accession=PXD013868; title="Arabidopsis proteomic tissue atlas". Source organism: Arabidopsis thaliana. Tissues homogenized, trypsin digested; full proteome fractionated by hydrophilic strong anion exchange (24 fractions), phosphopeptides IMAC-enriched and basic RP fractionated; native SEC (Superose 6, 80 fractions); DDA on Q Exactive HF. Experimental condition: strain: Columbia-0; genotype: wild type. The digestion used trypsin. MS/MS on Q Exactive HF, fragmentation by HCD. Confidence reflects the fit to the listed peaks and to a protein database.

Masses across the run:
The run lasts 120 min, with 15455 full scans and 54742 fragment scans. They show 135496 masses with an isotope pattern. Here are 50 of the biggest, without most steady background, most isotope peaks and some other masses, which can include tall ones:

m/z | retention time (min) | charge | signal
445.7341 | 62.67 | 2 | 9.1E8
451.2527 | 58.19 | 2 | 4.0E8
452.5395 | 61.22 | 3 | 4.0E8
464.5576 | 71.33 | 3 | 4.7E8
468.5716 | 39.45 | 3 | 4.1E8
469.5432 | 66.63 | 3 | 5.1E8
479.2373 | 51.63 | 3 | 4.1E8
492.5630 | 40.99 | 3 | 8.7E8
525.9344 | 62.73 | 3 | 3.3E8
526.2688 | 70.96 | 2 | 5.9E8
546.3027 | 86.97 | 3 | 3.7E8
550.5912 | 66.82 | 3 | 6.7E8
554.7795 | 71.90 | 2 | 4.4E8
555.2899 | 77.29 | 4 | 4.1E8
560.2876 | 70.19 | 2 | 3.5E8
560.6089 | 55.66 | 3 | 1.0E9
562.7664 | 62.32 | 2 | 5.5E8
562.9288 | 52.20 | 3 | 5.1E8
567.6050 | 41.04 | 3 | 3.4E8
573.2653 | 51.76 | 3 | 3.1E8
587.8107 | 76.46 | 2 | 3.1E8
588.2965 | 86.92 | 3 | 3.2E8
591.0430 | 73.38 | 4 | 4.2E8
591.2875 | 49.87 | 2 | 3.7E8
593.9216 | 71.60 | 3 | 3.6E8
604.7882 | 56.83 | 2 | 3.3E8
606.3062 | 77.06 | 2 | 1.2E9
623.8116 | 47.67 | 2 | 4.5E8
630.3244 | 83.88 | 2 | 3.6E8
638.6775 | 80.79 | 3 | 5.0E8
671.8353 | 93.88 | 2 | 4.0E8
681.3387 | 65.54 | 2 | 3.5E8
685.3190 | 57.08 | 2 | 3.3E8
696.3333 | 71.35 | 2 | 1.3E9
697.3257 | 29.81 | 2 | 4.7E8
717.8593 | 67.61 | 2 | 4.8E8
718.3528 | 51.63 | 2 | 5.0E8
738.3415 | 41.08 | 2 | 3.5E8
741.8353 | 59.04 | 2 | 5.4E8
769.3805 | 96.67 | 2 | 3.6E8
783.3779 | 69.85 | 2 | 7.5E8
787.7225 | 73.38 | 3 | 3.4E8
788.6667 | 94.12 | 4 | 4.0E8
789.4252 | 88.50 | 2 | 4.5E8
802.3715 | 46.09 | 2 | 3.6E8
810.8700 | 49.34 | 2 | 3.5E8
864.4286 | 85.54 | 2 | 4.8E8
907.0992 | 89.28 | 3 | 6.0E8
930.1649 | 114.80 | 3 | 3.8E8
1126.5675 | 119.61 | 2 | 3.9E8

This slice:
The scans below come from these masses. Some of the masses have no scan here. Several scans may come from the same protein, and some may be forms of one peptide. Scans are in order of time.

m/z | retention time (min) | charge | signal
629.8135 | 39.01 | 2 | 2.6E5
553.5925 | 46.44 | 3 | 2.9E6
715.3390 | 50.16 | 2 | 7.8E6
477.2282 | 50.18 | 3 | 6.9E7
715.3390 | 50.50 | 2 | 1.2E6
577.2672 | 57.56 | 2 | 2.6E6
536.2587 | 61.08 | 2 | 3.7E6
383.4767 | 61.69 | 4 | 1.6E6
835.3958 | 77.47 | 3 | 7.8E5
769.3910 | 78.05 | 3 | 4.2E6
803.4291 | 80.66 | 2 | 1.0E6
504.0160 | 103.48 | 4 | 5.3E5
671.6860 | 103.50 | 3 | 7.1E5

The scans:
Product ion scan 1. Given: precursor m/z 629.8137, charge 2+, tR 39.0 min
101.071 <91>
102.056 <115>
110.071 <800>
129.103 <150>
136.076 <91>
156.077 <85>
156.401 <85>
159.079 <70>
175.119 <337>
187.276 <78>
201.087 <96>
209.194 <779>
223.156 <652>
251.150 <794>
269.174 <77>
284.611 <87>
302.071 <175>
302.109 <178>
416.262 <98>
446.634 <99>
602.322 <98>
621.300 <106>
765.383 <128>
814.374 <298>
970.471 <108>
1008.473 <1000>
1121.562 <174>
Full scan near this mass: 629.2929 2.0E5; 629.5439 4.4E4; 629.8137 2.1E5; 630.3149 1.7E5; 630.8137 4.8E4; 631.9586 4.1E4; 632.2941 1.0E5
Rank 1: HLNEYGEAGLR (0.99)
Peaks accounted for:
101.071 <91> none
102.056 <115> immonium E
110.071 <800> immonium H
129.103 <150> none
136.076 <91> immonium Y
156.077 <85> none
156.401 <85> none
159.079 <70> none
175.119 <337> y1
187.276 <78> none
201.087 <96> int. EA
209.194 <779> none
223.156 <652> a2
251.150 <794> b2
269.174 <77> none
284.611 <87> none
302.071 <175> none
302.109 <178> none
416.262 <98> y4
446.634 <99> none
602.322 <98> y6
621.300 <106> precursor-NH3(2+)
765.383 <128> y7
814.374 <298> none
970.471 <108> none
1008.473 <1000> y9
1121.562 <174> y10

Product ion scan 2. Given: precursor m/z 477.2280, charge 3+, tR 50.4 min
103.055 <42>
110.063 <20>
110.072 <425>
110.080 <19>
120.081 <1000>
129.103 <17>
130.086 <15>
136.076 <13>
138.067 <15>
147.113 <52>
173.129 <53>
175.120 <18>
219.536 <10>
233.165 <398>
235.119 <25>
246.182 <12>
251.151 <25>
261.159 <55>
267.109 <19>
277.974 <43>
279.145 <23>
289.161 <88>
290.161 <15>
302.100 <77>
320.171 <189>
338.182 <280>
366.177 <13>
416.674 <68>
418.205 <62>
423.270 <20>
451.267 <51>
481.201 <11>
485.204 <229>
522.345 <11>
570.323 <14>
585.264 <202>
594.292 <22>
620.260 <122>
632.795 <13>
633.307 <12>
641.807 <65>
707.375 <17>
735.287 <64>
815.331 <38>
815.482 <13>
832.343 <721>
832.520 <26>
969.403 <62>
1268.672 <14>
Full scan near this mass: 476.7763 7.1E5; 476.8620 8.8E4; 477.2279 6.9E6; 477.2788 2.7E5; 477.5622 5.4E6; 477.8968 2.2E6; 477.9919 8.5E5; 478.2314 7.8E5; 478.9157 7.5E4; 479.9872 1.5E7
Rank 1: FLSIHPDSDENR (0.99)
Peaks accounted for:
103.055 <42> none
110.063 <20> none
110.072 <425> immonium H
110.080 <19> none
120.081 <1000> immonium F
129.103 <17> none
130.086 <15> none
136.076 <13> none
138.067 <15> none
147.113 <52> none
173.129 <53> none
175.120 <18> y1
219.536 <10> none
233.165 <398> a2
235.119 <25> int. HP
246.182 <12> none
251.151 <25> int. IH
261.159 <55> b2
267.109 <19> none
277.974 <43> none
279.145 <23> none
289.161 <88> y2
290.161 <15> none
302.100 <77> none
320.171 <189> int. SIH-H2O
338.182 <280> int. SIH
366.177 <13> none
416.674 <68> y7(2+)
418.205 <62> y3
423.270 <20> none
451.267 <51> int. LSIH
481.201 <11> none
485.204 <229> y8(2+)
522.345 <11> none
570.323 <14> none
585.264 <202> y10(2+)
594.292 <22> none
620.260 <122> y5
632.795 <13> y11-H2O(2+)
633.307 <12> none
641.807 <65> y11(2+)
707.375 <17> none
735.287 <64> y6
815.331 <38> none
815.482 <13> none
832.343 <721> y7
832.520 <26> none
969.403 <62> y8
1268.672 <14> none

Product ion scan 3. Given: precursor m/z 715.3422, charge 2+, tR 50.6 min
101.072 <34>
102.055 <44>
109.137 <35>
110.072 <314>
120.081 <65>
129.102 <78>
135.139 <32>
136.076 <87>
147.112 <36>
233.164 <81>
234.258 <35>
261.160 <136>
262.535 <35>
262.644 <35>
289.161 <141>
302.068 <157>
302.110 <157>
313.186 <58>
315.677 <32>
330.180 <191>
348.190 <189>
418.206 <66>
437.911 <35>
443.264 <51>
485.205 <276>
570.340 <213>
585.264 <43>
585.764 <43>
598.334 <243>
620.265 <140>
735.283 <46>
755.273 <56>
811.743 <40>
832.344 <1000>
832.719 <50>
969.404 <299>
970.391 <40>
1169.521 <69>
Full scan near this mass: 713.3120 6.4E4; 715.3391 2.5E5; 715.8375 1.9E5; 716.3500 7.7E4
Same neutral mass as scan 2, in a different charge state and at about the same time. The peaks in common include that scan's b2, y2, y3, y5, y7, y8, y8(2+) and y10(2+).
Rank 1: FLSIHPDSDENR (0.99)
Peaks accounted for:
101.072 <34> none
102.055 <44> immonium E
109.137 <35> none
110.072 <314> immonium H
120.081 <65> immonium F
129.102 <78> none
135.139 <32> none
136.076 <87> none
147.112 <36> none
233.164 <81> a2
234.258 <35> none
261.160 <136> b2
262.535 <35> none
262.644 <35> none
289.161 <141> y2
302.068 <157> none
302.110 <157> none
313.186 <58> none
315.677 <32> none
330.180 <191> b3-H2O
348.190 <189> b3
418.206 <66> y3
437.911 <35> none
443.264 <51> b4-H2O
485.205 <276> y8(2+)
570.340 <213> a5
585.264 <43> y10(2+)
585.764 <43> y10(2+) iso1
598.334 <243> b5
620.265 <140> y5
735.283 <46> none
755.273 <56> none
811.743 <40> none
832.344 <1000> y7
832.719 <50> none
969.404 <299> y8
970.391 <40> none
1169.521 <69> y10

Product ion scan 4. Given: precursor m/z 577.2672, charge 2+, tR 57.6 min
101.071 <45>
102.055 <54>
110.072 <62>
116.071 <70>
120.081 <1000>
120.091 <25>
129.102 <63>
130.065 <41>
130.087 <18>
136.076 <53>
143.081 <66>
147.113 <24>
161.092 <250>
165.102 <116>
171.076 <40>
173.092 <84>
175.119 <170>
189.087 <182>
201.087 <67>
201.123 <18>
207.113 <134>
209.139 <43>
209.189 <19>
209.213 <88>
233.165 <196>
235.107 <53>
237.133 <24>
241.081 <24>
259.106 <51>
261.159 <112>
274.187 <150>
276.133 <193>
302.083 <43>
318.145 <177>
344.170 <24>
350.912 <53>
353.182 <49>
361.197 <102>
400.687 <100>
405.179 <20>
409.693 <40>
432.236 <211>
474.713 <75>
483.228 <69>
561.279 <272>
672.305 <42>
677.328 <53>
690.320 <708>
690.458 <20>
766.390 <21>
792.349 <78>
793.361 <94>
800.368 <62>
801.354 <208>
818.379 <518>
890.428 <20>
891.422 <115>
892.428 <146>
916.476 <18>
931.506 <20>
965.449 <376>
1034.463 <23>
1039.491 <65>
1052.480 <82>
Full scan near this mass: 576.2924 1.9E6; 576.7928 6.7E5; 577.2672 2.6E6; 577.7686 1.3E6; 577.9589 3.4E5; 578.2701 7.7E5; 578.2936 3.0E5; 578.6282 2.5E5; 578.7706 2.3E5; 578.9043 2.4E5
Rank 1: TSFQEEAWR (0.99)
Peaks accounted for:
101.071 <45> immonium Q
102.055 <54> immonium E
110.072 <62> none
116.071 <70> none
120.081 <1000> immonium F
120.091 <25> none
129.102 <63> none
130.065 <41> none
130.087 <18> none
136.076 <53> none
143.081 <66> none
147.113 <24> none
161.092 <250> a2
165.102 <116> none
171.076 <40> b2-H2O
173.092 <84> int. EA-CO
175.119 <170> y1
189.087 <182> b2
201.087 <67> int. EA
201.123 <18> none
207.113 <134> int. SF-CO
209.139 <43> none
209.189 <19> none
209.213 <88> none
233.165 <196> none
235.107 <53> int. SF
237.133 <24> none
241.081 <24> none
259.106 <51> none
261.159 <112> none
274.187 <150> none
276.133 <193> int. FQ
302.083 <43> none
318.145 <177> b3-H2O
344.170 <24> y2-NH3
350.912 <53> none
353.182 <49> none
361.197 <102> y2
400.687 <100> y6-H2O(2+)
405.179 <20> int. FQE
409.693 <40> y6(2+)
432.236 <211> y3
474.713 <75> y7-NH3(2+)
483.228 <69> y7(2+)
561.279 <272> y4
672.305 <42> y5-H2O
677.328 <53> none
690.320 <708> y5
690.458 <20> none
766.390 <21> none
792.349 <78> none
793.361 <94> none
800.368 <62> y6-H2O
801.354 <208> y6-NH3
818.379 <518> y6
890.428 <20> none
891.422 <115> none
892.428 <146> none
916.476 <18> none
931.506 <20> none
965.449 <376> y7
1034.463 <23> y8-H2O
1039.491 <65> none
1052.480 <82> y8

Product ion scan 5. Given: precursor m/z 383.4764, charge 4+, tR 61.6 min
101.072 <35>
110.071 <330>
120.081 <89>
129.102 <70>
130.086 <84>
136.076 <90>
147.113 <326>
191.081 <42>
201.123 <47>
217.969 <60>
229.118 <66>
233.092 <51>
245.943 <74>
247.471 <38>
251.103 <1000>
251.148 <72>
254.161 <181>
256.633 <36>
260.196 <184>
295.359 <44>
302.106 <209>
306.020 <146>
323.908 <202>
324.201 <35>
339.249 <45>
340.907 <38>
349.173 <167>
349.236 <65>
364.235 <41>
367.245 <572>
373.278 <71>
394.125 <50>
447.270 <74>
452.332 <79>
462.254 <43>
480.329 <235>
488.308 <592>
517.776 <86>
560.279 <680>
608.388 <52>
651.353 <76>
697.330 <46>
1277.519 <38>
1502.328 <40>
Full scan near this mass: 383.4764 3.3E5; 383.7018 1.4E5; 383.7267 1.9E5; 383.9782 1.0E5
Rank 1: RPLLQLLHPNSSR (0.99)
Peaks accounted for:
101.072 <35> immonium Q
110.071 <330> immonium H
120.081 <89> none
129.102 <70> none
130.086 <84> none
136.076 <90> none
147.113 <326> none
191.081 <42> none
201.123 <47> none
217.969 <60> none
229.118 <66> none
233.092 <51> none
245.943 <74> none
247.471 <38> none
251.103 <1000> none
251.148 <72> none
254.161 <181> b2
256.633 <36> none
260.196 <184> none
295.359 <44> none
302.106 <209> none
306.020 <146> none
323.908 <202> none
324.201 <35> none
339.249 <45> a3
340.907 <38> none
349.173 <167> y6(2+)
349.236 <65> b3-H2O
364.235 <41> int. LLH
367.245 <572> b3
373.278 <71> none
394.125 <50> none
447.270 <74> none
452.332 <79> a4
462.254 <43> y8(2+)
480.329 <235> b4
488.308 <592> none
517.776 <86> y9-NH3(2+)
560.279 <680> y5
608.388 <52> b5
651.353 <76> none
697.330 <46> none
1277.519 <38> none
1502.328 <40> none

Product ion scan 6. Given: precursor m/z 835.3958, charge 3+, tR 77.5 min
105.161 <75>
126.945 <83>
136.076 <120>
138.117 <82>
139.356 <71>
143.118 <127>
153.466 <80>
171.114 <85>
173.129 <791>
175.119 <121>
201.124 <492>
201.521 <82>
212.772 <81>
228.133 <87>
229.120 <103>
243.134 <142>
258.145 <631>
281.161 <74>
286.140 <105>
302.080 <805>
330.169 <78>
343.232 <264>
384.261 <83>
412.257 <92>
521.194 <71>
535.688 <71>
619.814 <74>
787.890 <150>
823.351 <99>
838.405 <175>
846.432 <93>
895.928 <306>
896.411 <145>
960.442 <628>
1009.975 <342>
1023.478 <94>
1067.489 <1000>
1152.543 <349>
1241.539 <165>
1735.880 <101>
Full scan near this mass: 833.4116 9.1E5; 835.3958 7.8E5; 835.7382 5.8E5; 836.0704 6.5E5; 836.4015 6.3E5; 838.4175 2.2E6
Rank 1: SLGIDVEDTGVSSYYSAGSEVGRR (0.90)
Peaks accounted for:
105.161 <75> none
126.945 <83> none
136.076 <120> immonium Y
138.117 <82> none
139.356 <71> none
143.118 <127> int. LG-CO
153.466 <80> none
171.114 <85> int. LG
173.129 <791> a2
175.119 <121> y1
201.124 <492> b2
201.521 <82> none
212.772 <81> none
228.133 <87> none
229.120 <103> int. ID
243.134 <142> none
258.145 <631> b3
281.161 <74> none
286.140 <105> int. GID
302.080 <805> none
330.169 <78> none
343.232 <264> none
384.261 <83> none
412.257 <92> none
521.194 <71> none
535.688 <71> none
619.814 <74> none
787.890 <150> y15(2+)
823.351 <99> none
838.405 <175> y16(2+)
846.432 <93> none
895.928 <306> y17(2+)
896.411 <145> none
960.442 <628> y18(2+)
1009.975 <342> y19(2+)
1023.478 <94> none
1067.489 <1000> y20(2+)
1152.543 <349> y22(2+)
1241.539 <165> none
1735.880 <101> none

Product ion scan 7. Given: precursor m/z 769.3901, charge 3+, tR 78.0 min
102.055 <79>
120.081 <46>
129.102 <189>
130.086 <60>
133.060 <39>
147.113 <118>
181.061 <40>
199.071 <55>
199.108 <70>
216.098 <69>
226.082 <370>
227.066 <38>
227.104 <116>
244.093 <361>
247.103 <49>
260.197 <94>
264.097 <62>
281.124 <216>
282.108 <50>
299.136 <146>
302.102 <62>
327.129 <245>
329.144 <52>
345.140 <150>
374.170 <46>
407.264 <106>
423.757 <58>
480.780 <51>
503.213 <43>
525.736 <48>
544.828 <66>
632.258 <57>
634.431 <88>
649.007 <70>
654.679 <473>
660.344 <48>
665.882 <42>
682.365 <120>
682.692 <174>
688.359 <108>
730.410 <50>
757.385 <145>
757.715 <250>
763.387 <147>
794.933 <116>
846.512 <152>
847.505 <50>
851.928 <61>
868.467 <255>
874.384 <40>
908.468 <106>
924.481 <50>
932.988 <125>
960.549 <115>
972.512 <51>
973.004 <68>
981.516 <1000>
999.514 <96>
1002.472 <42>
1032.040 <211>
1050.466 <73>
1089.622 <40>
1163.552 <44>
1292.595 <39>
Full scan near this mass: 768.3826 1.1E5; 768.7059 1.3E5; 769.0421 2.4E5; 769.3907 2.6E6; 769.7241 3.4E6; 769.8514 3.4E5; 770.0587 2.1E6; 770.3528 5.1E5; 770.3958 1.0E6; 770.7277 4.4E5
Rank 1: ENTPEFEELEKNPDKVFLK (0.99)
Peaks accounted for:
102.055 <79> a1
120.081 <46> immonium F
129.102 <189> y1-H2O
130.086 <60> y1-NH3
133.060 <39> none
147.113 <118> y1
181.061 <40> none
199.071 <55> none
199.108 <70> int. TP
216.098 <69> a2
226.082 <370> b2-H2O
227.066 <38> b2-NH3
227.104 <116> int. PE
244.093 <361> b2
247.103 <49> none
260.197 <94> y2
264.097 <62> none
281.124 <216> none
282.108 <50> none
299.136 <146> none
302.102 <62> none
327.129 <245> b3-H2O
329.144 <52> none
345.140 <150> b3
374.170 <46> int. PEF
407.264 <106> y3
423.757 <58> y7(2+)
480.780 <51> y8(2+)
503.213 <43> int. PEFE
525.736 <48> none
544.828 <66> y9(2+)
632.258 <57> int. PEFEE
634.431 <88> y5
649.007 <70> none
654.679 <473> y16(3+)
660.344 <48> none
665.882 <42> y11(2+)
682.365 <120> none
682.692 <174> none
688.359 <108> y17(3+)
730.410 <50> y12(2+)
757.385 <145> none
757.715 <250> none
763.387 <147> precursor-H2O(3+)
794.933 <116> y13(2+)
846.512 <152> y7
847.505 <50> none
851.928 <61> none
868.467 <255> y14(2+)
874.384 <40> none
908.468 <106> none
924.481 <50> y15-NH3(2+)
932.988 <125> y15(2+)
960.549 <115> y8
972.512 <51> y16-H2O(2+)
973.004 <68> y16-NH3(2+)
981.516 <1000> y16(2+)
999.514 <96> none
1002.472 <42> none
1032.040 <211> y17(2+)
1050.466 <73> none
1089.622 <40> none
1163.552 <44> none
1292.595 <39> none

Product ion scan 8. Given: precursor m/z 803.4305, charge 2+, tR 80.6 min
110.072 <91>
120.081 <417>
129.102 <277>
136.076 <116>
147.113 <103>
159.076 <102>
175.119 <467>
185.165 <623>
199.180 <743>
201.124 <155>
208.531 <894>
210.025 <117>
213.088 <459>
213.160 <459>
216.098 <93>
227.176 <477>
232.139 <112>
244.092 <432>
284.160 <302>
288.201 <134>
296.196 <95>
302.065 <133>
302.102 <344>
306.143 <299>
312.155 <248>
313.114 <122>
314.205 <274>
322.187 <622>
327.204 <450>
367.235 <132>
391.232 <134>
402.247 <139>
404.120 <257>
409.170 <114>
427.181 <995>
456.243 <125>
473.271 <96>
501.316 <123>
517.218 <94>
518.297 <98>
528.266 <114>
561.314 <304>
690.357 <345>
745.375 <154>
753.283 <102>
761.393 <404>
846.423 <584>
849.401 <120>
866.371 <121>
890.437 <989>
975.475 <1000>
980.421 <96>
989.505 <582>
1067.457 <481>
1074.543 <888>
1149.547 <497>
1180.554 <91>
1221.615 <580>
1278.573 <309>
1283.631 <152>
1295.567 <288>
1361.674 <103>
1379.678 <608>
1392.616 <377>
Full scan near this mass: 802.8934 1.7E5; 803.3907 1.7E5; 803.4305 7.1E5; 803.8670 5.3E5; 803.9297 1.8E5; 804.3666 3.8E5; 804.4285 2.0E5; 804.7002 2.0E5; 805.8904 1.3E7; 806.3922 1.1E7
Rank 1: ILSAFVETEDVQVR (0.99)
Peaks accounted for:
110.072 <91> none
120.081 <417> immonium F
129.102 <277> none
136.076 <116> none
147.113 <103> none
159.076 <102> none
175.119 <467> y1
185.165 <623> none
199.180 <743> a2
201.124 <155> none
208.531 <894> none
210.025 <117> none
213.088 <459> none
213.160 <459> none
216.098 <93> none
227.176 <477> b2
232.139 <112> none
244.092 <432> none
284.160 <302> none
288.201 <134> none
296.196 <95> b3-H2O
302.065 <133> none
302.102 <344> none
306.143 <299> int. SAF
312.155 <248> none
313.114 <122> none
314.205 <274> b3
322.187 <622> none
327.204 <450> int. VQV
367.235 <132> b4-H2O
391.232 <134> none
402.247 <139> y3
404.120 <257> none
409.170 <114> none
427.181 <995> none
456.243 <125> none
473.271 <96> none
501.316 <123> y4
517.218 <94> none
518.297 <98> none
528.266 <114> none
561.314 <304> none
690.357 <345> none
745.375 <154> y6
753.283 <102> none
761.393 <404> none
846.423 <584> y7
849.401 <120> none
866.371 <121> none
890.437 <989> none
975.475 <1000> y8
980.421 <96> none
989.505 <582> none
1067.457 <481> none
1074.543 <888> y9
1149.547 <497> none
1180.554 <91> none
1221.615 <580> y10
1278.573 <309> none
1283.631 <152> none
1295.567 <288> none
1361.674 <103> y12-H2O
1379.678 <608> y12
1392.616 <377> none

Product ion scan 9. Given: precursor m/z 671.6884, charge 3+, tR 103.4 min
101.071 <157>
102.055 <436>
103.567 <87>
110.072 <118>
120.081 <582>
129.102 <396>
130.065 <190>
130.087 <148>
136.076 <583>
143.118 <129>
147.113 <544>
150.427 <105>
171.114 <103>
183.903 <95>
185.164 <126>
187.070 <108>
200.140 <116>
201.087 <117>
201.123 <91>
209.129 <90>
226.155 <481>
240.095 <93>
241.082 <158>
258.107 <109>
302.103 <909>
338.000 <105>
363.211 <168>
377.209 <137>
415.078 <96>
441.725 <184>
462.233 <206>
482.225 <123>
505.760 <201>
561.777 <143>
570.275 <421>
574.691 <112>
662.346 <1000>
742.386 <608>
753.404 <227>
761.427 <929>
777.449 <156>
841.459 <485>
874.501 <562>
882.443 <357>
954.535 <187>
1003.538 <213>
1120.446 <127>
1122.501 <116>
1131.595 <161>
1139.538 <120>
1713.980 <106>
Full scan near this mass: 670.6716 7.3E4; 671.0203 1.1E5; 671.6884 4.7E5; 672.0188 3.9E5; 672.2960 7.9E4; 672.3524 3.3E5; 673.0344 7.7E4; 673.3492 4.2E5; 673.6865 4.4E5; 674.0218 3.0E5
Rank 1: KPHYNLEQELVSLWEK (0.99)
Peaks accounted for:
101.071 <157> immonium Q
102.055 <436> immonium E
103.567 <87> none
110.072 <118> immonium H
120.081 <582> none
129.102 <396> y1-H2O
130.065 <190> none
130.087 <148> y1-NH3
136.076 <583> immonium Y
143.118 <129> none
147.113 <544> y1
150.427 <105> none
171.114 <103> none
183.903 <95> none
185.164 <126> none
187.070 <108> none
200.140 <116> none
201.087 <117> none
201.123 <91> int. SL
209.129 <90> b2-NH3
226.155 <481> b2
240.095 <93> int. EQ-H2O
241.082 <158> none
258.107 <109> int. EQ
302.103 <909> none
338.000 <105> none
363.211 <168> b3
377.209 <137> b6(2+)
415.078 <96> none
441.725 <184> b7(2+)
462.233 <206> y3
482.225 <123> none
505.760 <201> b8(2+)
561.777 <143> none
570.275 <421> b9(2+)
574.691 <112> none
662.346 <1000> y5
742.386 <608> none
753.404 <227> b6
761.427 <929> y6
777.449 <156> none
841.459 <485> none
874.501 <562> y7
882.443 <357> b7
954.535 <187> none
1003.538 <213> y8
1120.446 <127> none
1122.501 <116> b9-NH3
1131.595 <161> y9
1139.538 <120> b9
1713.980 <106> none

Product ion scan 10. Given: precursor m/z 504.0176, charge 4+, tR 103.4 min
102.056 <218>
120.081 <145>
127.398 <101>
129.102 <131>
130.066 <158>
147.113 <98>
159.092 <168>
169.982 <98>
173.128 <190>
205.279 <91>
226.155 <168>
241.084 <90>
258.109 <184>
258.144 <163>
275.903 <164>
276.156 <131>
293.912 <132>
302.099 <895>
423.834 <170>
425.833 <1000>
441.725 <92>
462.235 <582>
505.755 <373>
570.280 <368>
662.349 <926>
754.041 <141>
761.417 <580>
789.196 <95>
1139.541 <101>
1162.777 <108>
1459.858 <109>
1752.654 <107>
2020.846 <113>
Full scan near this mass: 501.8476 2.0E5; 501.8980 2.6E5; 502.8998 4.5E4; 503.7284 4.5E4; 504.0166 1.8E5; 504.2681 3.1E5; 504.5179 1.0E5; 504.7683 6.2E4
The same neutral mass as scan 9, at another charge and at about the same time. Shared peaks include that scan's b7(2+), b8(2+), b9, b9(2+), y1, y3, y5 and y6.
Rank 1: KPHYNLEQELVSLWEK (0.99)
Peaks accounted for:
102.056 <218> immonium E
120.081 <145> none
127.398 <101> none
129.102 <131> y1-H2O
130.066 <158> y2-NH3(2+)
147.113 <98> y1
159.092 <168> immonium W
169.982 <98> none
173.128 <190> none
205.279 <91> none
226.155 <168> b2
241.084 <90> none
258.109 <184> int. EQ
258.144 <163> y2-H2O
275.903 <164> none
276.156 <131> y2
293.912 <132> none
302.099 <895> none
423.834 <170> none
425.833 <1000> none
441.725 <92> b7(2+)
462.235 <582> y3
505.755 <373> b8(2+)
570.280 <368> b9(2+)
662.349 <926> y5
754.041 <141> none
761.417 <580> y6
789.196 <95> none
1139.541 <101> b9
1162.777 <108> none
1459.858 <109> none
1752.654 <107> none
2020.846 <113> none

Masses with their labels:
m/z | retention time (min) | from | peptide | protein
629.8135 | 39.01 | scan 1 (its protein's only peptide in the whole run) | HLNEYGEAGLR | ALA4 (rests on one peptide)
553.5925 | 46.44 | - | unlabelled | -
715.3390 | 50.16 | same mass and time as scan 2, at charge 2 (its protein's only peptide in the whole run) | FLSIHPDSDENR | At5g03345 (rests on one peptide)
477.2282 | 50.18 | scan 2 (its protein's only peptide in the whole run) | FLSIHPDSDENR | At5g03345 (rests on one peptide)
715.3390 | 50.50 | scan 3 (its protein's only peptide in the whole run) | FLSIHPDSDENR | At5g03345 (rests on one peptide)
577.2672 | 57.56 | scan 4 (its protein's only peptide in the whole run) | TSFQEEAWR | J domain-containing protein (A0A5S9XQM1) (rests on one peptide)
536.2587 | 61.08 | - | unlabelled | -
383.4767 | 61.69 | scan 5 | RPLLQLLHPNSSR | APUM24
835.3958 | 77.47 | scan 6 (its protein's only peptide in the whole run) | SLGIDVEDTGVSSYYSAGSEVGRR | DRT102 (rests on one peptide)
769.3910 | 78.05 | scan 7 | ENTPEFEELEKNPDKVFLK | LOX1
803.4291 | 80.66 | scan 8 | ILSAFVETEDVQVR | APUM24
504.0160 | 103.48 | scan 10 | KPHYNLEQELVSLWEK | APUM24
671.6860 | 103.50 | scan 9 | KPHYNLEQELVSLWEK | APUM24

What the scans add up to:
- Scans 5, 8, 9 and 10: 3 peptides of Pumilio homolog 24 (APUM24, Q9LRZ3). These scans cover residues 82-97, 395-407 and 603-616 of its 641 residues.